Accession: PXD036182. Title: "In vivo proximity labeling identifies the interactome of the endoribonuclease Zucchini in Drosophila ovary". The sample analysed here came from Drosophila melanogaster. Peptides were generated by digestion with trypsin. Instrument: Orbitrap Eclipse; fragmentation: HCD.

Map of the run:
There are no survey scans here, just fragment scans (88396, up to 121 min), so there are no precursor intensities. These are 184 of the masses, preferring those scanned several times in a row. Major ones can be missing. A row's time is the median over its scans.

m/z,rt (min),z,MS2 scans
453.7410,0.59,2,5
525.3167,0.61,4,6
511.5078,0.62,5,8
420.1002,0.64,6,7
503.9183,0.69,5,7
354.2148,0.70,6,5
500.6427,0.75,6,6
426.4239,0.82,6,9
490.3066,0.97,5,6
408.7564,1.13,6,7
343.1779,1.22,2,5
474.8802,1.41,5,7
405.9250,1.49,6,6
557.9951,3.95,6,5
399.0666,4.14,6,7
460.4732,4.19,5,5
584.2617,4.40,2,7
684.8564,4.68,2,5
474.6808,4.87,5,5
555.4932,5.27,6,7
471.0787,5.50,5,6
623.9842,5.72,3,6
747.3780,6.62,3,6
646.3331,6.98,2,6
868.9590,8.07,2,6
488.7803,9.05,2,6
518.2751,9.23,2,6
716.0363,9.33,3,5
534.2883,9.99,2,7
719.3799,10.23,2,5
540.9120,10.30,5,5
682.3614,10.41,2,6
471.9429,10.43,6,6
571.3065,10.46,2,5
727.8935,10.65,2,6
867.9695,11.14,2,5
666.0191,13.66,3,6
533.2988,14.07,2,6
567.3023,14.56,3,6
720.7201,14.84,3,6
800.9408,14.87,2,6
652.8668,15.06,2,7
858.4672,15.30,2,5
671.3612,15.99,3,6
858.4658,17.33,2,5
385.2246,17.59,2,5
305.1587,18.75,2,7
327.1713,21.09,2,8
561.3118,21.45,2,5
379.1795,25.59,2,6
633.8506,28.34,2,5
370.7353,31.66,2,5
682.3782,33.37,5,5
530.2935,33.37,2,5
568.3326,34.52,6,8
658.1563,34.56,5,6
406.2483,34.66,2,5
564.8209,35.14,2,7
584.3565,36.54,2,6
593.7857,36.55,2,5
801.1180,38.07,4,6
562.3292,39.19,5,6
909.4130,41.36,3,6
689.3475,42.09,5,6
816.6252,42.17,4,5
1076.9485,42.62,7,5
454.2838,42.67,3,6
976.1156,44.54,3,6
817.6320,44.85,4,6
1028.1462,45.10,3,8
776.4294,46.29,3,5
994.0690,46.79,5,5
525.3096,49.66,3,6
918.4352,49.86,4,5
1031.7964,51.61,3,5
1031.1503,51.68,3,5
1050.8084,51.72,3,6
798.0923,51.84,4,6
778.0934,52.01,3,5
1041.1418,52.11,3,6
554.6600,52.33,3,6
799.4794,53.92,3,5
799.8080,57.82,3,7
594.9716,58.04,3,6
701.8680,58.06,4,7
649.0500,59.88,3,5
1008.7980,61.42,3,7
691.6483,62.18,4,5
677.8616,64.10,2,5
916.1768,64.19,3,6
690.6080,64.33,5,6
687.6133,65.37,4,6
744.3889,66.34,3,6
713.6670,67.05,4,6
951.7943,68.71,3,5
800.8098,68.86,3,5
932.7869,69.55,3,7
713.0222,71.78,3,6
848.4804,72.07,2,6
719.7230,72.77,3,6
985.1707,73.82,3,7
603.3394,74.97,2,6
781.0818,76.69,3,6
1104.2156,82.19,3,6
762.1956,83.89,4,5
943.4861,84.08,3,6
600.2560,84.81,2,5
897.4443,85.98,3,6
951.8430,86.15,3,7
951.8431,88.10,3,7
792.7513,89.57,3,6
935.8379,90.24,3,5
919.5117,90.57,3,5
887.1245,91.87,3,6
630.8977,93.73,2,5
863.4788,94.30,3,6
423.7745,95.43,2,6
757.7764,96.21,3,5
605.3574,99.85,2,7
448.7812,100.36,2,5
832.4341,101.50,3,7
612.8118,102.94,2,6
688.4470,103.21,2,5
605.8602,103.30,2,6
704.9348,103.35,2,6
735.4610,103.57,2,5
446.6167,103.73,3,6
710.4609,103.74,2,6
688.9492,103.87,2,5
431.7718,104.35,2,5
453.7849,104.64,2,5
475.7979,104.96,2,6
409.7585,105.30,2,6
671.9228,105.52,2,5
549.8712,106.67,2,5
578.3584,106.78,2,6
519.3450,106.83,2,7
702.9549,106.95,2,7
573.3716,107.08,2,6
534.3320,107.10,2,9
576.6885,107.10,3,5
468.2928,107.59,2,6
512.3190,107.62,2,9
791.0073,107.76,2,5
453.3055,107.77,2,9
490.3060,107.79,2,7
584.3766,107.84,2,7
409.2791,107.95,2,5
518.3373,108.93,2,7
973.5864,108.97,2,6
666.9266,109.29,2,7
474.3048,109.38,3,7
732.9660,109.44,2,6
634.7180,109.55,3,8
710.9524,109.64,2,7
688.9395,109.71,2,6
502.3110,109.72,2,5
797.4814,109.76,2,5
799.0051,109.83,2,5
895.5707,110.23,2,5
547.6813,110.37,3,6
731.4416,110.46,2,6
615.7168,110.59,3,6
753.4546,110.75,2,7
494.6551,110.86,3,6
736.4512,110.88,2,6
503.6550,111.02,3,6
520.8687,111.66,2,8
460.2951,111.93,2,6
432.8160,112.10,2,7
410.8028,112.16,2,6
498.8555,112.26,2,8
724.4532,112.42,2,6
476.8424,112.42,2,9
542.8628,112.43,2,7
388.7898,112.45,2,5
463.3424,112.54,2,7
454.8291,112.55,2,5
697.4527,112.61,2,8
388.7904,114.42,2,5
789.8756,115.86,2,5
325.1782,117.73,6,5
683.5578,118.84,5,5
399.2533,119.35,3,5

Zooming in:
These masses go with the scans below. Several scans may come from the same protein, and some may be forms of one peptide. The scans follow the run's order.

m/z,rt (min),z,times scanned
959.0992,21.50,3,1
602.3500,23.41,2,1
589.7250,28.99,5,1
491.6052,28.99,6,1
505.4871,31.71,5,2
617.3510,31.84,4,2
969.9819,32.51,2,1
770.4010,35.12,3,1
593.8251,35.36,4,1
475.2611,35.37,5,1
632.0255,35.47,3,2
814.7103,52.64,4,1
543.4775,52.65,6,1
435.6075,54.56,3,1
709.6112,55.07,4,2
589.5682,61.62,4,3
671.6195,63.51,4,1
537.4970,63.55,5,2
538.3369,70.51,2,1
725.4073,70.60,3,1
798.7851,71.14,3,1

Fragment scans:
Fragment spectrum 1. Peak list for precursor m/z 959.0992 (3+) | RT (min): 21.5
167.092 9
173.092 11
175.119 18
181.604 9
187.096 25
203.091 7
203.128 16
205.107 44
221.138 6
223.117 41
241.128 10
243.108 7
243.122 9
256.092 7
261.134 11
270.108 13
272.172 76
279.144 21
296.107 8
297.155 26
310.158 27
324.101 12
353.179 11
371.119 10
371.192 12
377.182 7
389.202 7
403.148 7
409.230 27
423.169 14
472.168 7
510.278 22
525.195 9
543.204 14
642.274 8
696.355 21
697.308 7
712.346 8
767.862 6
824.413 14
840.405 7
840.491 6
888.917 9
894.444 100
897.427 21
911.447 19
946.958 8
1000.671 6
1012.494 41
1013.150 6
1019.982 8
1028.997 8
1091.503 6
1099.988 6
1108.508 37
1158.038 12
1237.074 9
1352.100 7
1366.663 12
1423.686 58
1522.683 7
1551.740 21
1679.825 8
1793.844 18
What it could be: {"ATDDGTVC[Carbamidomethyl]YVNQQGK[Biotin]TSQWTHPR": "90%"}
Source protein: WW domain-containing oxidoreductase (Wwox, Q9VLU5)
Ions assigned: 272.172 (y2+), 1423.686 (y10+), 1012.494 (y8+), 1108.508 (y16++), 409.230 (y3+), 510.278 (y4+), 1551.740 (y11+), 897.427 (y13++), 696.355 (y5+), 911.447 (y7+), 175.119 (y1+), 1793.844 (y13+), 824.413 (y6+), 543.204 (b6-H2O+), 423.169 (int VC[Carbamidomethyl]Y), 270.108 (b3-H2O+), 1158.038 (y17++), 324.101 (int C[Carbamidomethyl]Y), 1366.663 (y9+), 173.092 (b2+), 1237.074 (y19++), 888.917 (y13-NH3++), 712.346 (y10++), 1019.982 (y15-NH3++), 296.107 (int C[Carbamidomethyl]Y-CO), 946.958 (y14++), 642.274 (b7-H2O+), 1352.100 (y21++), 840.405 (y12++), 403.148 (b4+), 243.108 (int NQ), 377.182 (int YVN), 1099.988 (y16-NH3++), 767.862 (y11-NH3++)

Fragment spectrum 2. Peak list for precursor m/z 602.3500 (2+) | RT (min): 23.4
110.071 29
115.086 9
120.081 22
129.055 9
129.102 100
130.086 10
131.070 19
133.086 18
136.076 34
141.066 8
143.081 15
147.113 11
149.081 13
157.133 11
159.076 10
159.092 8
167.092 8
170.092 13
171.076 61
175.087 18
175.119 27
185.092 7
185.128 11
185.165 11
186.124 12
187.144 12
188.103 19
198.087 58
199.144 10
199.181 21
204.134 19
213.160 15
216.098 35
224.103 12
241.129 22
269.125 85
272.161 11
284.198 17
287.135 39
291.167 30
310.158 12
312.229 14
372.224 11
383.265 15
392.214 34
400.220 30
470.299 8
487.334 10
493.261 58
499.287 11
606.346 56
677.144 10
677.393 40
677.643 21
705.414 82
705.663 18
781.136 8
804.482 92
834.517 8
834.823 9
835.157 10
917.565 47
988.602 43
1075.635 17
What it could be: {"[Carbamidomethyl]-ASAIVVITTSGK": "85%"}
Source protein: Pyruvate kinase (Pyk, O62619)
Ions assigned: 129.102 (y1-H2O+), 804.482 (y8+), 269.125 (b3-H2O+), 705.414 (y7+), 493.261 (y5+), 198.087 (b2-H2O+), 606.346 (y6+), 917.565 (y9+), 988.602 (y10+), 287.135 (b3+), 216.098 (b2+), 392.214 (y4+), 400.220 (b4+), 291.167 (y3+), 188.103 (a2+), 204.134 (y2+), 1075.635 (y11+), 284.198 (int AIV), 383.265 (int AIVV), 213.160 (int IV), 312.229 (int IVV), 186.124 (y2-H2O+), 499.287 (b5+), 185.128 (int AI), 372.224 (a4+), 272.161 (int SAI), 147.113 (y1+), 185.165 (int IV-CO), 157.133 (int AI-CO), 159.076 (int SA), 199.144 (int VV), 130.086 (y1-NH3+), 141.066 (int SA-H2O)

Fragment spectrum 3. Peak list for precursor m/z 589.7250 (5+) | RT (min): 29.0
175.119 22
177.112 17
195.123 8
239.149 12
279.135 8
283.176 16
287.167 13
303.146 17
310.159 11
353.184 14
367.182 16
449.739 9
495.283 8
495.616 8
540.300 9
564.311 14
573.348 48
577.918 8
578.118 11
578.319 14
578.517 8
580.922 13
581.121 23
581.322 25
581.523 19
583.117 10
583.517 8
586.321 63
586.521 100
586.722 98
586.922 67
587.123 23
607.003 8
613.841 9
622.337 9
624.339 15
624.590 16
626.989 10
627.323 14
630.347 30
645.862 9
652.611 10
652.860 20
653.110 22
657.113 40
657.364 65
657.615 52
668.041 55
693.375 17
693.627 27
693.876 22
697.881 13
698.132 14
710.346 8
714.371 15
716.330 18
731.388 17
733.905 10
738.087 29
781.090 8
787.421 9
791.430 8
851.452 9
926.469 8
What it could be: {"YRPRC[Carbamidomethyl]PIIAVTRFAQTARQAHLYR": "90%"}
Source protein: Pyruvate kinase (Pyk, O62619)
Ions assigned: 586.521 (parent-NH3^5 isotope), 586.722 (parent-NH3^5 2nd isotope), 586.922 (parent-NH3^5 3rd isotope), 586.321 (parent-NH3^5), 630.347 (y16+++), 738.087 (y19+++), 175.119 (y1+), 716.330 (b5-NH3+), 731.388 (y12++), 303.146 (b2-NH3+), 367.182 (b5++), 564.311 (b9++), 287.167 (b4++), 733.905 (b12-NH3++), 613.841 (b10++), 622.337 (y10++), 787.421 (y6+), 851.452 (y14-NH3++), 791.430 (y20+++), 495.616 (b12+++ isotope), 926.469 (b7-NH3+), 495.283 (b12+++)

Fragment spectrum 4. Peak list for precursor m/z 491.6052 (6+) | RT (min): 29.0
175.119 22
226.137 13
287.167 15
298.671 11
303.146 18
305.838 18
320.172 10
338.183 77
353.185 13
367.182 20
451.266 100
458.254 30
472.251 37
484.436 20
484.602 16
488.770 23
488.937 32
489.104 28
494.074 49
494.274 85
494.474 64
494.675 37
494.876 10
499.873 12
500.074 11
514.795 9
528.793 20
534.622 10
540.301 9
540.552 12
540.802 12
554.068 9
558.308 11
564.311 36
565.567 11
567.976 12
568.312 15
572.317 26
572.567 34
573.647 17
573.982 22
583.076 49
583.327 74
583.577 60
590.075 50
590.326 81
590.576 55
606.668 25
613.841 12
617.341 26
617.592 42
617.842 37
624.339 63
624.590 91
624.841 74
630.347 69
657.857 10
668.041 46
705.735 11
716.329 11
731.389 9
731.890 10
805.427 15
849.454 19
The same neutral mass as scan 3, at another charge and at about the same time. Recurring here: scan 3's b4++, b5++, b9++, b10++, y1+, y12++ and y16+++.
What it could be: {"YRPRC[Carbamidomethyl]PIIAVTRFAQTARQAHLYR": "99%"}
Source protein: Pyruvate kinase (Pyk, O62619)
Ions assigned: 451.266 (y3+), 338.183 (y2+), 630.347 (y16+++), 472.251 (b7++), 564.311 (b9++), 488.937 (parent-NH3^6 isotope), 489.104 (parent-NH3^6 2nd isotope), 606.668 (y15+++), 488.770 (parent-NH3^6), 573.982 (y14+++ isotope), 175.119 (y1+), 528.793 (b8++), 367.182 (b5++), 303.146 (b2-NH3+), 573.647 (y14+++), 287.167 (b4++), 226.137 (y3++), 613.841 (b10++), 716.329 (b5-NH3+), 558.308 (y9++), 705.735 (y18+++), 657.857 (y11++), 731.890 (y12++ isotope), 320.172 (b2+), 731.389 (y12++)

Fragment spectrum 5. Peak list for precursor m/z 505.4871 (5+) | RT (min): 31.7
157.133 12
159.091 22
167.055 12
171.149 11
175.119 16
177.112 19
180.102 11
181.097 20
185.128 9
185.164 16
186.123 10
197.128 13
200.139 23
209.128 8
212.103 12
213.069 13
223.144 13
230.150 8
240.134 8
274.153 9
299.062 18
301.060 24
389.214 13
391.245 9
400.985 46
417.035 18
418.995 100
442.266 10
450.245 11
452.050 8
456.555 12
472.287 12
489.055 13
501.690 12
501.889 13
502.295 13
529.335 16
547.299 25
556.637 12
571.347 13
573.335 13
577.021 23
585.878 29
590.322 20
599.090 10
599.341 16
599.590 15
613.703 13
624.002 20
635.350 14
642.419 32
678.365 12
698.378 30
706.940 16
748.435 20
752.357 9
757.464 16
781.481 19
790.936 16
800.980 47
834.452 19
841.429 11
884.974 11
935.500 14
What it could be: {"ASAIVVITTSGKSAFQVSK[Carbamidomethyl]YRPR": "30%"}
Source protein: Pyruvate kinase (Pyk, O62619), if the peptide is right
Ions assigned: 698.378 (y11++), 590.322 (y15+++), 624.002 (y16+++), 834.452 (y14++), 175.119 (y1+), 599.341 (b13-H2O++), 790.936 (y13++), 935.500 (y16++), 635.350 (b14-NH3++), 501.889 (parent-H2O^5), 556.637 (y14+++), 212.103 (b3-H2O+), 884.974 (y15++), 442.266 (b5+)

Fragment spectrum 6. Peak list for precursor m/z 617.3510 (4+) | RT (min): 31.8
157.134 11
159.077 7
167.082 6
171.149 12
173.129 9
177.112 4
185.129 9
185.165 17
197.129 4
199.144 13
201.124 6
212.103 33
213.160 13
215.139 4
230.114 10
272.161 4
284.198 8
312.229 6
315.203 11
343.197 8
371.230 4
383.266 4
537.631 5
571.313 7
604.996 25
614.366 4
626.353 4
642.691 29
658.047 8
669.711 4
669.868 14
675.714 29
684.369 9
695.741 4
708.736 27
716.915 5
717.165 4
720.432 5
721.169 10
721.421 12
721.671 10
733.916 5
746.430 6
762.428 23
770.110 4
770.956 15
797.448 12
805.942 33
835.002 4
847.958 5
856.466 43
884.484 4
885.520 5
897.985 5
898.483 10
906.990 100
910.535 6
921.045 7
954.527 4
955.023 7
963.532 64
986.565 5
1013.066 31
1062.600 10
What it could be: {"ASAIVVITTSGKSAFQVSKYRPR": "99%"}
Source protein: Pyruvate kinase (Pyk, O62619)
Ions assigned: 906.990 (y16++), 963.532 (y17++), 856.466 (y15++), 805.942 (y14++), 212.103 (b3-H2O+), 1013.066 (y18++), 642.691 (y17+++), 675.714 (y18+++), 708.736 (y19+++), 604.996 (y16+++), 762.428 (y13++), 185.165 (int IV-CO), 669.868 (y11++), 213.160 (int IV), 199.144 (int VV), 171.149 (int VV-CO), 157.134 (int AI-CO), 315.203 (a4+), 230.114 (b3+), 898.483 (y16-NH3++), 1062.600 (y19++), 185.129 (int AI), 284.198 (int AIV), 343.197 (b4+), 159.077 (b2+), 571.313 (y15+++), 955.023 (y17-NH3++), 312.229 (int IVV), 746.430 (y20+++), 897.985 (y16-H2O++), 847.958 (y15-NH3++), 733.916 (y12++), 537.631 (y14+++), 272.161 (int SAI), 215.139 (int IT), 954.527 (y17-H2O++), 770.110 (y21+++), 371.230 (int SAIV), 383.266 (int AIVV), 197.129 (int IT-H2O), 626.353 (y10++)

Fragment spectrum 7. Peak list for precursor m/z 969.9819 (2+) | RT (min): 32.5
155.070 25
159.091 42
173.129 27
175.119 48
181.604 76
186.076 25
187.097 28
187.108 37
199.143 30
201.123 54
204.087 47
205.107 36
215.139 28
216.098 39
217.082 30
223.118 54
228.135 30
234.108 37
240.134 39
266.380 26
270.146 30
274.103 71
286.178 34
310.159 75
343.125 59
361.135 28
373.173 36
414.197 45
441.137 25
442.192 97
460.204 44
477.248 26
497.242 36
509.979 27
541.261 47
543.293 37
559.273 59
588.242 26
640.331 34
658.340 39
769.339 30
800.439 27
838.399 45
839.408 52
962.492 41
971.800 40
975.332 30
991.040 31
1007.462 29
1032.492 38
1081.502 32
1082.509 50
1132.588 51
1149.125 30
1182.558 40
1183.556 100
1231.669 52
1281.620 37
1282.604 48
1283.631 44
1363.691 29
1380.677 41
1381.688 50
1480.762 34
What it could be: {"TGDSVVVVTGWKQGSGFTN": "99%"}
Source protein: Pyruvate kinase (Pyk, O62619)
Ions assigned: 442.192 (b5-H2O+), 274.103 (b3+), 559.273 (b6+), 343.125 (b4-H2O+), 1381.688 (y13+ isotope), 541.261 (y10++), 838.399 (y8+), 460.204 (b5+), 159.091 (W immonium), 1380.677 (y13+), 1182.558 (y11+), 216.098 (y2-H2O+), 658.340 (b7+), 234.108 (y2+), 1281.620 (y12+), 640.331 (b7-H2O+), 286.178 (int SVV), 1081.502 (y10+), 217.082 (y2-NH3+), 1007.462 (y9-NH3+), 361.135 (b4+)

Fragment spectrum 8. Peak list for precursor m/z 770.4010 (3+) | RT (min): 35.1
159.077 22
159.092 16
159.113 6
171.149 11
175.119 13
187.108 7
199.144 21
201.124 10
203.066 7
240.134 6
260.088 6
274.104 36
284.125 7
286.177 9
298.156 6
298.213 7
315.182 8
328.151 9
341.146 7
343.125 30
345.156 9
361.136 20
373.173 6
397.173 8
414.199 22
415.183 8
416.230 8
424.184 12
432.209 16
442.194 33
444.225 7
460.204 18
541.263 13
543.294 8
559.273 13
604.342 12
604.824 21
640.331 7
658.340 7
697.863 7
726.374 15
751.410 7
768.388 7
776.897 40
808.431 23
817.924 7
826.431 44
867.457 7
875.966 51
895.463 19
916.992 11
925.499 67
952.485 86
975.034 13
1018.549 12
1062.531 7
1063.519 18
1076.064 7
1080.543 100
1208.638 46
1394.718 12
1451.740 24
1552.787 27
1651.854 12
Against scan 7, this peptide measures about 370.23 Da heavier. The peaks in common include that scan's b3+, b4+, b5+, b6+ and b7+. Moved by the same mass, divided by the ion's charge: scan 7's y2+ to 604.342 (y5+ here), y8+ to 1208.638 (y11+ here), y10+ to 1451.740 (y13+ here), y10++ to 726.374 (y13++ here), y11+ to 1552.787 (y14+ here).
What it could be: {"TGDSVVVVTGWKQGSGFTNTIR": "99%"}
Source protein: Pyruvate kinase (Pyk, O62619)
Ions assigned: 1080.543 (y10+), 952.485 (y9+), 925.499 (y17++), 875.966 (y16++), 1208.638 (y11+), 826.431 (y15++), 776.897 (y14++), 274.104 (b3+), 442.194 (b5-H2O+), 343.125 (b4-H2O+), 1552.787 (y14+), 1451.740 (y13+), 808.431 (y7+), 159.077 (b2+), 199.144 (int VV), 604.824 (y11++), 361.136 (b4+), 895.463 (y8+), 460.204 (b5+), 1063.519 (y10-NH3+), 432.209 (a5+), 159.092 (W immonium), 726.374 (y13++), 559.273 (b6+), 541.263 (b6-H2O+), 975.034 (y18++), 175.119 (y1+), 1394.718 (y12+), 1651.854 (y15+), 604.342 (y5+), 1018.549 (y19++), 171.149 (int VV-CO), 916.992 (y17-NH3++), 201.124 (int VT), 345.156 (int TGW), 286.177 (int SVV), 315.182 (int WK), 867.457 (y16-NH3++), 697.863 (y12++), 1062.531 (y10-H2O+), 658.340 (b7+), 1076.064 (y20++), 298.213 (int VVV), 768.388 (y14-NH3++), 640.331 (b7-H2O+), 751.410 (y6+), 187.108 (int SV), 444.225 (int VTGW), 203.066 (int DS), 817.924 (y15-NH3++), 159.113 (int SV-CO), 260.088 (int GDS)

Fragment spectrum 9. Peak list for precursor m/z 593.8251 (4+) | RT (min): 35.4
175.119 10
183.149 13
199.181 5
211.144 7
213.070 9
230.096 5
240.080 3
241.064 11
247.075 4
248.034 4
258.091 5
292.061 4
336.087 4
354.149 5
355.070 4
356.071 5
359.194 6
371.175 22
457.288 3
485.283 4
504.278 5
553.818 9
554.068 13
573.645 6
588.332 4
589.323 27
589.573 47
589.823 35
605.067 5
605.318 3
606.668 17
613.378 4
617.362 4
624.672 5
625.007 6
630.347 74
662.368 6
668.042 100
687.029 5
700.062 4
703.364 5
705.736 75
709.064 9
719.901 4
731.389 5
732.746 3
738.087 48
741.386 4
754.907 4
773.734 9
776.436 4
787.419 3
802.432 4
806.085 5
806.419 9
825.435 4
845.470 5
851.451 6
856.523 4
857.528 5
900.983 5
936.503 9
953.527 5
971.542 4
Relative to scan 4, this peptide measures about 572.32 Da lighter. Recurring here: that scan's y1+, y12++, y14+++, y15+++, y16+++ and y18+++.
What it could be: {"C[Carbamidomethyl]PIIAVTRFAQTARQAHLYR": "99%"}
Source protein: Pyruvate kinase (Pyk, O62619)
Ions assigned: 668.042 (y17+++), 705.736 (y18+++), 630.347 (y16+++), 738.087 (y19+++), 589.573 (parent-NH3++++), 589.823 (parent-NH3++++ isotope), 589.323 (parent-H2O++++), 371.175 (b3+), 606.668 (y15+++), 554.068 (y19++++ isotope), 183.149 (int PI-CO), 175.119 (y1+), 936.503 (y16-NH3++), 553.818 (y19++++), 211.144 (int PI), 573.645 (y14+++), 851.451 (y14-NH3++), 230.096 (a2+), 731.389 (y12++), 900.983 (y15-NH3++), 258.091 (b2+), 787.419 (y6+), 240.080 (b2-H2O+)

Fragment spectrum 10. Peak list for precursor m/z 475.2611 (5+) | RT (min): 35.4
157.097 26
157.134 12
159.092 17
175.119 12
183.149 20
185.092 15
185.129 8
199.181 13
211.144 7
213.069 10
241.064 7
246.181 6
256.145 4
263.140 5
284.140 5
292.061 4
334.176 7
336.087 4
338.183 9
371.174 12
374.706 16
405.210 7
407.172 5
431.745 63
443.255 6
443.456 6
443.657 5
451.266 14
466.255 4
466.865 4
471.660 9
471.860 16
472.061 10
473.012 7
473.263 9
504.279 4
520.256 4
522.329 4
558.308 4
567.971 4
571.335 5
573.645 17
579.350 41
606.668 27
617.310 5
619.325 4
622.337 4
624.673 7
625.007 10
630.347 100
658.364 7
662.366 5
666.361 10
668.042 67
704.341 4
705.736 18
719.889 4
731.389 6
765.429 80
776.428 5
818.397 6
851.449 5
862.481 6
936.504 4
Same neutral mass as scan 9, at another charge and at about the same time. The peaks in common include scan 9's b3+, y1+, y12++, y14+++, y15+++, y16+++, y17+++ and y18+++.
What it could be: {"C[Carbamidomethyl]PIIAVTRFAQTARQAHLYR": "99%"}
Source protein: Pyruvate kinase (Pyk, O62619)
Ions assigned: 630.347 (y16+++), 668.042 (y17+++), 606.668 (y15+++), 705.736 (y18+++), 573.645 (y14+++), 471.860 (parent-NH3^5), 451.266 (y3+), 371.174 (b3+), 175.119 (y1+), 472.061 (parent-NH3^5 isotope), 471.660 (parent-H2O^5), 338.183 (y2+), 443.255 (y19^5), 443.456 (y19^5 isotope), 731.389 (y12++), 443.657 (y19^5 2nd isotope), 851.449 (y14-NH3++), 558.308 (y9++), 622.337 (y10++), 936.504 (y16-NH3++)

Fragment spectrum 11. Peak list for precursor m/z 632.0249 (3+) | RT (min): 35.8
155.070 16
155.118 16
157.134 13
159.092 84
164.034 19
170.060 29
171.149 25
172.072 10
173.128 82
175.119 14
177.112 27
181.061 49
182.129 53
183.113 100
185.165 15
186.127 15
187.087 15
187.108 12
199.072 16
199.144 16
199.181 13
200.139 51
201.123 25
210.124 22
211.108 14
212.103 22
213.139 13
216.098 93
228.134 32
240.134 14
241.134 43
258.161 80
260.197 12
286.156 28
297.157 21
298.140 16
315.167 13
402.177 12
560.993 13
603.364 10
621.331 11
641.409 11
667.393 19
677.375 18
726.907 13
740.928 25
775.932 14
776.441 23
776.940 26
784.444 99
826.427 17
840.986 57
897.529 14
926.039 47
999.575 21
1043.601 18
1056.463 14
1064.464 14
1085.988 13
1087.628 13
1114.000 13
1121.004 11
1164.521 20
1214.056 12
Relative to scan 6, this peptide measures about 572.32 Da lighter. Moved by the same mass, divided by the ion's charge: scan 6's y17++ to 677.375 (y13++ here), y18++ to 726.907 (y14++ here), y19++ to 776.441 (y15++ here).
What it could be: {"ASAIVVITTSGKSAFQVSK": "60%"}
Source protein: Pyruvate kinase (Pyk, O62619), if the peptide is right
Ions assigned: 776.940 (y15++ isotope), 776.441 (y15++), 212.103 (b3-H2O+), 677.375 (y13++), 726.907 (y14++)

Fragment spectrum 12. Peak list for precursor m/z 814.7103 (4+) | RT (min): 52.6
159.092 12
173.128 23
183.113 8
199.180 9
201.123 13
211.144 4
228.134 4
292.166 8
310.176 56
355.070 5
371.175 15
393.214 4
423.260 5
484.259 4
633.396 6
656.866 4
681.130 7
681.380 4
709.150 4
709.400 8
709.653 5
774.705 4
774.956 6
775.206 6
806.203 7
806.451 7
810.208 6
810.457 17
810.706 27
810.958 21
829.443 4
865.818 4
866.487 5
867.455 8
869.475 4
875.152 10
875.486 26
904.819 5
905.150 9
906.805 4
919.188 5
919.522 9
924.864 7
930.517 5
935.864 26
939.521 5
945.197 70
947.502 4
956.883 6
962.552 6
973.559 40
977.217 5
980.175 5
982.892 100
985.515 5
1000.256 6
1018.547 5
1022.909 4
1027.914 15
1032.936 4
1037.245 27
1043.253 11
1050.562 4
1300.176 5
Against scan 9, the neutral mass is about 883.54 Da heavier. Shared peaks include that scan's b3+. Moved by the same mass, divided by the ion's charge: that scan's y16+++ to 924.864 (y24+++ here), y17+++ to 962.552 (y25+++ here), y18+++ to 1000.256 (y26+++ here), y19++++ to 774.705 (y27++++ here).
What it could be: {"C[Carbamidomethyl]PIIAVTRFAQTARQAHLYRGLVPLIYK": "60%"}
Source protein: Pyruvate kinase (Pyk, O62619), if the peptide is right
Ions assigned: 982.892 (b26+++), 945.197 (b25+++), 310.176 (y2+), 1037.245 (b27+++), 810.706 (parent-NH3++++ isotope), 875.486 (b23+++ isotope), 173.128 (int VT-CO), 810.958 (parent-NH3++++ 2nd isotope), 810.457 (parent-NH3++++), 371.175 (b3+), 201.123 (int VT), 875.152 (b23+++), 292.166 (y2-H2O+), 183.113 (int VT-H2O), 924.864 (y24+++), 633.396 (y5+), 774.956 (y27++++ isotope), 962.552 (y25+++), 1000.256 (y26+++), 810.208 (parent-H2O++++), 775.206 (y27++++ 2nd isotope), 423.260 (y3+), 484.259 (b4+), 211.144 (int PI), 774.705 (y27++++)

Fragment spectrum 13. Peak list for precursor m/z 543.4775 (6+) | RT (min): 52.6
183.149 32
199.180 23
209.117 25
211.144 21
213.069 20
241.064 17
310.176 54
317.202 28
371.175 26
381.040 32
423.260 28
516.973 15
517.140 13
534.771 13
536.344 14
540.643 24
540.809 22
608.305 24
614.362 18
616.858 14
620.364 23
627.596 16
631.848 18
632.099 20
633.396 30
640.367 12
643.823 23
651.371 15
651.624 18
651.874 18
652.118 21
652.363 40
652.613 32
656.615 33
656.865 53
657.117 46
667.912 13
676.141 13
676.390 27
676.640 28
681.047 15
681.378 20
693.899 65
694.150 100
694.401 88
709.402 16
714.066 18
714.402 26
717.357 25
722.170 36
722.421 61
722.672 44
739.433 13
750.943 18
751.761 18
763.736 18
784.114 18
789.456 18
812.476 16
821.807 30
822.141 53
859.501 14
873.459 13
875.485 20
What it could be: {"C[Carbamidomethyl]PIIAVTRFAQTARQAHLYRGLVPLIYK": "60%"}
Source protein: Pyruvate kinase (Pyk, O62619), if the peptide is right
Ions assigned: 310.176 (y2+), 633.396 (y5+), 317.202 (y5++), 423.260 (y3+), 371.175 (b3+), 540.643 (parent-NH3^6), 540.809 (parent-NH3^6 isotope), 536.344 (y4+), 667.912 (y11++)

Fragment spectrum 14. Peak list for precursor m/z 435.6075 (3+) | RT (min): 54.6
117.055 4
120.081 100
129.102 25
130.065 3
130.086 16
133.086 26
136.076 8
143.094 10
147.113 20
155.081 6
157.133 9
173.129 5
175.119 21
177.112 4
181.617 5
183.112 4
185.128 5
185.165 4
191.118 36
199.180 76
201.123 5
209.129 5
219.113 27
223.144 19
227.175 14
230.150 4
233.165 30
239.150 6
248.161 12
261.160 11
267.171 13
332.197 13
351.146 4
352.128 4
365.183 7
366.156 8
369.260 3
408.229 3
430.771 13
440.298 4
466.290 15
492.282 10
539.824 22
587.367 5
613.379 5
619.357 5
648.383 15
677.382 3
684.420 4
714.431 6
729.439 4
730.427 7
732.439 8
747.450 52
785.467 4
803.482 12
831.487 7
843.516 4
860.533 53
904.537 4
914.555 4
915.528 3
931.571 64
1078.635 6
What it could be: {"LLFAIVRPFTK": "99%"}
Source protein: WW domain-containing oxidoreductase (Wwox, Q9VLU5)
Ions assigned: 120.081 (F immonium), 199.180 (a2+), 931.571 (y8+), 860.533 (y7+), 747.450 (y6+), 191.118 (int FA-CO), 233.165 (int LF-CO), 219.113 (int FA), 129.102 (y1-H2O+), 539.824 (y9++), 147.113 (y1+), 130.086 (y1-NH3+), 648.383 (y5+), 466.290 (y8++), 227.175 (b2+), 430.771 (y7++), 332.197 (int LFA), 248.161 (y2+), 261.160 (int LF), 492.282 (y4+), 157.133 (int AI-CO), 730.427 (y6-NH3+), 1078.635 (y9+), 185.128 (int AI), 440.298 (int AIVR), 230.150 (y2-H2O+), 729.439 (y6-H2O+), 843.516 (y7-NH3+), 369.260 (int IVR)

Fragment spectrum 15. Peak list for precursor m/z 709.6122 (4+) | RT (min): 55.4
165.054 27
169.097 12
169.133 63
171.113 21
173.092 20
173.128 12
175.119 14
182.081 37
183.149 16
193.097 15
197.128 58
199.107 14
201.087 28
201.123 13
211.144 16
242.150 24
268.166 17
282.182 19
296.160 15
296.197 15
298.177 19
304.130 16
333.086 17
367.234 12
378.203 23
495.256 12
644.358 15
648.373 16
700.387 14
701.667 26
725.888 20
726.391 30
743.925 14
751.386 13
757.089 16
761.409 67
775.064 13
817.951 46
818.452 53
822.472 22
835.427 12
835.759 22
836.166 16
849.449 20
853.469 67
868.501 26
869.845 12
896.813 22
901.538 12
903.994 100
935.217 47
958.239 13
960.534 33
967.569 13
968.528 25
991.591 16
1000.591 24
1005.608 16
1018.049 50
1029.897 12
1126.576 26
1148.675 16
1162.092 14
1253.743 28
What it could be: {"EALQAAGC[Carbamidomethyl]DLTALAYVQRWKGIMNR": "99%"}
Source protein: Protein sly1 homolog (Slh, Q24179)
Ions assigned: 903.994 (y15++), 853.469 (y14++), 761.409 (y12++), 818.452 (y13++ isotope), 1018.049 (y17++), 817.951 (y13++), 960.534 (y16++), 726.391 (y11++ isotope), 201.087 (b2+), 1126.576 (y19++), 173.092 (a2+), 725.888 (y11++), 333.086 (int GC[Carbamidomethyl]D), 296.160 (b3-H2O+), 644.358 (y10++), 175.119 (y1+), 1162.092 (y20++), 751.386 (y19+++), 775.064 (y20+++), 495.256 (b5-H2O+)

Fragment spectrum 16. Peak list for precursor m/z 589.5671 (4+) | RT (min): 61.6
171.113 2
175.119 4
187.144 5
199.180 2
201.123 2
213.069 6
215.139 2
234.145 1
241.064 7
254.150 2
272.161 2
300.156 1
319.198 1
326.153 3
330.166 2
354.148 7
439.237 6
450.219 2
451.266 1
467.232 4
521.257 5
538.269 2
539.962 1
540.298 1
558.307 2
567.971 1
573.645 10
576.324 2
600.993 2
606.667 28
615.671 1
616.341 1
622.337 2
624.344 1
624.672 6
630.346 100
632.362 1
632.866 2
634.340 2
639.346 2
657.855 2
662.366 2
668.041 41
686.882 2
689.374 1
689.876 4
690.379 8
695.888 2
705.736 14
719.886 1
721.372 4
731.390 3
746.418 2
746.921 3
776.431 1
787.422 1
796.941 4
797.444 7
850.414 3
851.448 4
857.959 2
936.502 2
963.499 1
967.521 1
Compared with scan 10, the neutral mass is about 17.03 Da lighter. The peaks in common include that scan's y9++, y10++, y12++, y14+++, y15+++, y16+++, y17+++ and y18+++. Shifted by that mass: that scan's b3+ to 354.148.
What it could be: {"C[Pyro-carbamidomethyl]PIIAVTRFAQTARQAHLYR": "75%"}
Source protein: Pyruvate kinase (Pyk, O62619), if the peptide is right
Ions assigned: 630.346 (y16+++), 668.041 (y17+++), 606.667 (y15+++), 705.736 (y18+++), 573.645 (y14+++), 354.148 (b3+), 241.064 (b2+), 439.237 (b8-NH3++), 213.069 (a2+), 467.232 (b4+), 851.448 (y14-NH3++), 175.119 (y1+), 731.390 (y12++), 326.153 (a3+), 171.113 (int AV), 272.161 (int AVT), 622.337 (y10++), 558.307 (y9++), 936.502 (y16-NH3++), 201.123 (int VT), 254.150 (int AVT-H2O), 538.269 (b5+), 657.855 (y11++), 787.422 (y6+), 451.266 (y3+), 540.298 (y13+++ isotope), 539.962 (y13+++)

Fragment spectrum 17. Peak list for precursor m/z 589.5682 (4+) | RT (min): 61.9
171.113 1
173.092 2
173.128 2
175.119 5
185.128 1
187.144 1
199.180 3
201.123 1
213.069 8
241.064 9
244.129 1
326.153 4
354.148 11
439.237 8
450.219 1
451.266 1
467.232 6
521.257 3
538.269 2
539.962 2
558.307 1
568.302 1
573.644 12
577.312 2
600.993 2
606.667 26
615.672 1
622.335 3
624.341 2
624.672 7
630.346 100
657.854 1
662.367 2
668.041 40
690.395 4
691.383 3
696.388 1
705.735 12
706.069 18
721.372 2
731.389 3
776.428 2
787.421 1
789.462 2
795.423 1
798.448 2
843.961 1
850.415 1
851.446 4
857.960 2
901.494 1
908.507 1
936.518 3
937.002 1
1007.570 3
Relative to scan 10, the neutral mass is about 17.03 Da lighter. Recurring here: that scan's y9++, y10++, y12++, y14+++, y15+++, y16+++, y17+++ and y18+++. Shifted by that mass: that scan's b3+ to 354.148.
What it could be: {"C[Pyro-carbamidomethyl]PIIAVTRFAQTARQAHLYR": "75%"}
Source protein: Pyruvate kinase (Pyk, O62619), if the peptide is right
Ions assigned: 630.346 (y16+++), 668.041 (y17+++), 606.667 (y15+++), 706.069 (y18+++ isotope), 573.644 (y14+++), 705.735 (y18+++), 354.148 (b3+), 241.064 (b2+), 439.237 (b8-NH3++), 213.069 (a2+), 467.232 (b4+), 175.119 (y1+), 326.153 (a3+), 851.446 (y14-NH3++), 622.335 (y10++), 731.389 (y12++), 538.269 (b5+), 539.962 (y13+++), 173.128 (int VT-CO), 173.092 (int TA), 558.307 (y9++), 657.854 (y11++), 787.421 (y6+), 171.113 (int AV), 451.266 (y3+), 201.123 (int VT), 185.128 (int IA)

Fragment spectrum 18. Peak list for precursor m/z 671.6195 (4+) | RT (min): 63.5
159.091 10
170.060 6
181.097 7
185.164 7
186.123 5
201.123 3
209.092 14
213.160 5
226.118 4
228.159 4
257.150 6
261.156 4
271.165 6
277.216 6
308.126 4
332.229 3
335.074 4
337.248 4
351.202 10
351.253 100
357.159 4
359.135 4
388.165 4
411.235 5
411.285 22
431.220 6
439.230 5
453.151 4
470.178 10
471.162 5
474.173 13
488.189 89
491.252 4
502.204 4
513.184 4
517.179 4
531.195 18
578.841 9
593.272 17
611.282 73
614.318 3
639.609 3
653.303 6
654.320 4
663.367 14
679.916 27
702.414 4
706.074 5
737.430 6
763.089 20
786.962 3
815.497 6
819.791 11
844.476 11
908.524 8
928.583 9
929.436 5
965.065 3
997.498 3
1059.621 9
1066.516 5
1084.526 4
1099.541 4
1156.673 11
What it could be: {"EPGLGDWLKDVDVRVQFGLQVGKK": "90%"}
Source protein: Pyruvate kinase (Pyk, O62619)
Ions assigned: 679.916 (y12++), 763.089 (y20+++), 209.092 (b2-H2O+), 819.791 (y22+++), 844.476 (y15++), 159.091 (W immonium), 908.524 (y16++), 737.430 (y13++), 654.320 (b12-H2O++), 786.962 (y14++), 965.065 (y17++), 332.229 (y3+)
Probable co-eluting peptide: WPMLIQTLVNK, 2+, precursor 671.88. Ions: 261.156 (y2+), 702.414 (y6+), 815.497 (y7+), 928.583 (y8+), 1059.621 (y9+), 1156.673 (y10+)

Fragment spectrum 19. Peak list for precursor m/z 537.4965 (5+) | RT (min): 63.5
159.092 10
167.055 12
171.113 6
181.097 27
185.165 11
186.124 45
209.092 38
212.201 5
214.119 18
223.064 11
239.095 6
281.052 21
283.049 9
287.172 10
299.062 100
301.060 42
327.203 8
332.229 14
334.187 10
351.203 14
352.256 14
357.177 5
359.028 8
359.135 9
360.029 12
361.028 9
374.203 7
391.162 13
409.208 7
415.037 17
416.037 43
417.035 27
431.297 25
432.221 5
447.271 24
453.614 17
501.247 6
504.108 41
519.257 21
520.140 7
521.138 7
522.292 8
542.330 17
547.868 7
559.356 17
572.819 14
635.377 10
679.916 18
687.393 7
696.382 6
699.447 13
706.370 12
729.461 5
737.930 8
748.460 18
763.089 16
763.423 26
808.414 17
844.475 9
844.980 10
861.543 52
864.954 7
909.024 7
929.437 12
Same neutral mass as scan 18, in a different charge state and at about the same time. The peaks in common include that scan's y3+, y12++, y15++ and y20+++.
What it could be: {"EPGLGDWLKDVDVRVQFGLQVGKK": "90%"}
Source protein: Pyruvate kinase (Pyk, O62619)
Ions assigned: 209.092 (b2-H2O+), 763.423 (y20+++ isotope), 431.297 (y4+), 679.916 (y12++), 559.356 (y5+), 453.614 (y12+++), 542.330 (y5-NH3+), 763.089 (y20+++), 332.229 (y3+), 844.980 (y15++ isotope), 159.092 (W immonium), 844.475 (y15++), 729.461 (y7+)

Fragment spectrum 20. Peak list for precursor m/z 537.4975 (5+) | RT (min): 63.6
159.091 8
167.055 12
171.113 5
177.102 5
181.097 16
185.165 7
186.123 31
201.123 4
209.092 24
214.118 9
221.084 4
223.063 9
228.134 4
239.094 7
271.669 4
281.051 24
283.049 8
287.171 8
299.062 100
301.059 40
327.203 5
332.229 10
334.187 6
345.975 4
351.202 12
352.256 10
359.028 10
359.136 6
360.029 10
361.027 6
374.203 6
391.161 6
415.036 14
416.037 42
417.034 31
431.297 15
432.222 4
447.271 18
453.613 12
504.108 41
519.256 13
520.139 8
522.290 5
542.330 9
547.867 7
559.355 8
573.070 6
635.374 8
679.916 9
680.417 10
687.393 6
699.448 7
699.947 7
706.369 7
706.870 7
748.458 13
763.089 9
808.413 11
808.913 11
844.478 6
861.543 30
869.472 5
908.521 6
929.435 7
The same neutral mass as scan 18, in a different charge state and at about the same time. The peaks in common include scan 18's y3+, y12++, y15++, y16++ and y20+++.
What it could be: {"EPGLGDWLKDVDVRVQFGLQVGKK": "90%"}
Source protein: Pyruvate kinase (Pyk, O62619)
Ions assigned: 209.092 (b2-H2O+), 431.297 (y4+), 453.613 (y12+++), 680.417 (y12++ isotope), 332.229 (y3+), 542.330 (y5-NH3+), 763.089 (y20+++), 679.916 (y12++), 559.355 (y5+), 159.091 (W immonium), 844.478 (y15++), 908.521 (y16++), 271.669 (y5-NH3++)

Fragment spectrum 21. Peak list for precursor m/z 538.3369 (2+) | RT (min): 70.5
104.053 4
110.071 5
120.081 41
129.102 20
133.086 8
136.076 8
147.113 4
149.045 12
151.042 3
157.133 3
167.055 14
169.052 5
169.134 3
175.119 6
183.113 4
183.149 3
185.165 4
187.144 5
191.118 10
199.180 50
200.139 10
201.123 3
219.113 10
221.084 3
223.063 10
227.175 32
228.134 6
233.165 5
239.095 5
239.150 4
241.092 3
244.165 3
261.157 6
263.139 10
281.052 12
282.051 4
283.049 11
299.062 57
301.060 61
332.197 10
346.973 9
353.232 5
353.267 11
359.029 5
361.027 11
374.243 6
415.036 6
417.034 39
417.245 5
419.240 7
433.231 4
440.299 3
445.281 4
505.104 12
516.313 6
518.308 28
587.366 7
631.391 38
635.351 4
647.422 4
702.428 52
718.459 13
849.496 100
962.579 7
Against scan 14, this peptide measures about 229.14 Da lighter. Recurring here: that scan's b2+. Moved by the same mass: that scan's y4+ to 263.139 (y2+ here), y5+ to 419.240 (y3+ here), y6+ to 518.308 (y4+ here), y7+ to 631.391 (y5+ here), y8+ to 702.428 (y6+ here).
What it could be: {"LLFAIVRPF": "99%"}
Source protein: WW domain-containing oxidoreductase (Wwox, Q9VLU5)
Ions assigned: 849.496 (y7+), 702.428 (y6+), 199.180 (a2+), 120.081 (F immonium), 631.391 (y5+), 227.175 (b2+), 518.308 (y4+), 219.113 (int FA), 263.139 (y2+), 332.197 (int LFA), 191.118 (int FA-CO), 419.240 (y3+), 962.579 (y8+), 374.243 (b3+), 445.281 (b4+), 440.299 (int AIVR)

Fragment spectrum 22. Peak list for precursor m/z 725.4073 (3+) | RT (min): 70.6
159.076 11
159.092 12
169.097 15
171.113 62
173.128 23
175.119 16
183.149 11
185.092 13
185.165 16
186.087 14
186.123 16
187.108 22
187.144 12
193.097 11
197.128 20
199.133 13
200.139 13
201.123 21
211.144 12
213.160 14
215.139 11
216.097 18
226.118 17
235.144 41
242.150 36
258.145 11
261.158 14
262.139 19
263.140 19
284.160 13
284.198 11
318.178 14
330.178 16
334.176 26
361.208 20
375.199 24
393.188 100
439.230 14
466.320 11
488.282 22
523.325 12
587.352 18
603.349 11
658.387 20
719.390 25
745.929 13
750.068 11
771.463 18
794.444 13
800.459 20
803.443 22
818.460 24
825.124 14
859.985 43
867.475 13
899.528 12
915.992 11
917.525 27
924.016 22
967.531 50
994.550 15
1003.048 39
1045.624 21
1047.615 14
What it could be: none found
Part of the spectrum fits: AVASQLDANFLKVVSSAIVDK, 3+, precursor 725.74. Ions: 171.113 (b2+), 242.150 (b3+), 262.139 (y2+), 361.208 (y3+), 719.390 (y7+), 818.460 (y8+), 917.525 (y9+), 1045.624 (y10+)

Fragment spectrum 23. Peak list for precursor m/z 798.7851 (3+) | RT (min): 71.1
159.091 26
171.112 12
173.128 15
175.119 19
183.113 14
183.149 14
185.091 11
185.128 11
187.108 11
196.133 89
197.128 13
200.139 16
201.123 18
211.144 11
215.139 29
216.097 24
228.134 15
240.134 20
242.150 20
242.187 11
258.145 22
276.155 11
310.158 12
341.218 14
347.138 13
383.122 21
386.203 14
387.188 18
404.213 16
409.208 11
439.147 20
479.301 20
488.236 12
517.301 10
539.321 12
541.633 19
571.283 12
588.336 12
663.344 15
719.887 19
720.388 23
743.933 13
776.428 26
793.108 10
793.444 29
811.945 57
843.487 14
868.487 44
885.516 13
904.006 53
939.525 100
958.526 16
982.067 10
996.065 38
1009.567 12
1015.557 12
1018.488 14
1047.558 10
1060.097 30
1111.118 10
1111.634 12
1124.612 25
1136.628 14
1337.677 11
What it could be: {"[Gln->pyro-Glu]-QGSRTIRTEEALLIALAALQEK": "99%"}
Source protein: 28S rRNA (uridine-N(3))-methyltransferase (ptch, A1Z830)
Ions assigned: 939.525 (b18++), 811.945 (b15++), 904.006 (b17++), 868.487 (b16++), 996.065 (b19++), 1060.097 (b20++), 215.139 (int TI), 776.428 (b14++), 1124.612 (b21++), 720.388 (b13++ isotope), 258.145 (y2-H2O+), 242.150 (int LQ), 719.887 (b13++), 387.188 (y3-NH3+), 404.213 (y3+), 663.344 (b12++), 843.487 (y8+), 386.203 (y3-H2O+), 197.128 (int TI-H2O), 588.336 (y5+), 571.283 (b10++), 185.128 (int AL), 276.155 (y2+), 517.301 (y4+), 793.108 (parent-NH3+++)

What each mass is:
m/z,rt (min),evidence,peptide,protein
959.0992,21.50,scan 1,ATDDGTVC[Carbamidomethyl]YVNQQGK[Biotin]TSQWTHPR,Wwox
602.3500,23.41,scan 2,[Carbamidomethyl]-ASAIVVITTSGK,Pyk
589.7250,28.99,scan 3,YRPRC[Carbamidomethyl]PIIAVTRFAQTARQAHLYR,Pyk
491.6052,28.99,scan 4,YRPRC[Carbamidomethyl]PIIAVTRFAQTARQAHLYR,Pyk
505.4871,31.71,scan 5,ASAIVVITTSGKSAFQVSK[Carbamidomethyl]YRPR (only a guess),"Pyk, if the peptide is right"
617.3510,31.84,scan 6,ASAIVVITTSGKSAFQVSKYRPR,Pyk
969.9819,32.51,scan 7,TGDSVVVVTGWKQGSGFTN,Pyk
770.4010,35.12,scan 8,TGDSVVVVTGWKQGSGFTNTIR,Pyk
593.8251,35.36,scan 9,C[Carbamidomethyl]PIIAVTRFAQTARQAHLYR,Pyk
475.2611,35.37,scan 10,C[Carbamidomethyl]PIIAVTRFAQTARQAHLYR,Pyk
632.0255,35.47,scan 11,ASAIVVITTSGKSAFQVSK (uncertain),"Pyk, if the peptide is right"
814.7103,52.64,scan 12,C[Carbamidomethyl]PIIAVTRFAQTARQAHLYRGLVPLIYK (uncertain),"Pyk, if the peptide is right"
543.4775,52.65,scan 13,C[Carbamidomethyl]PIIAVTRFAQTARQAHLYRGLVPLIYK (uncertain),"Pyk, if the peptide is right"
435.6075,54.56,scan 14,LLFAIVRPFTK,Wwox
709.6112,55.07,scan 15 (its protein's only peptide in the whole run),EALQAAGC[Carbamidomethyl]DLTALAYVQRWKGIMNR,Slh (rests on one peptide)
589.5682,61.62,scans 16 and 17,C[Pyro-carbamidomethyl]PIIAVTRFAQTARQAHLYR (uncertain),"Pyk, if the peptide is right"
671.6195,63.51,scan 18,EPGLGDWLKDVDVRVQFGLQVGKK,Pyk
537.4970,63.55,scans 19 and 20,EPGLGDWLKDVDVRVQFGLQVGKK,Pyk
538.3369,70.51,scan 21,LLFAIVRPF,Wwox
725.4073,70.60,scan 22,unassigned,-
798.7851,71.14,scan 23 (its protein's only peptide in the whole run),[Gln->pyro-Glu]-QGSRTIRTEEALLIALAALQEK,ptch (rests on one peptide)

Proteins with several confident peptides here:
- Scans 1, 14 and 21: 3 peptides of WW domain-containing oxidoreductase (Wwox, Q9VLU5). These scans cover residues 21-43 and 335-345 of its 409 residues.
- Scans 2, 3, 4, 6, 7, 8, 9, 10, 18, 19 and 20: 7 peptides of Pyruvate kinase (Pyk, O62619). These scans cover residues 427-469, 478-501 and 507-528 of its 533 residues. Scans 5, 11, 12, 13, 16 and 17 may belong here too.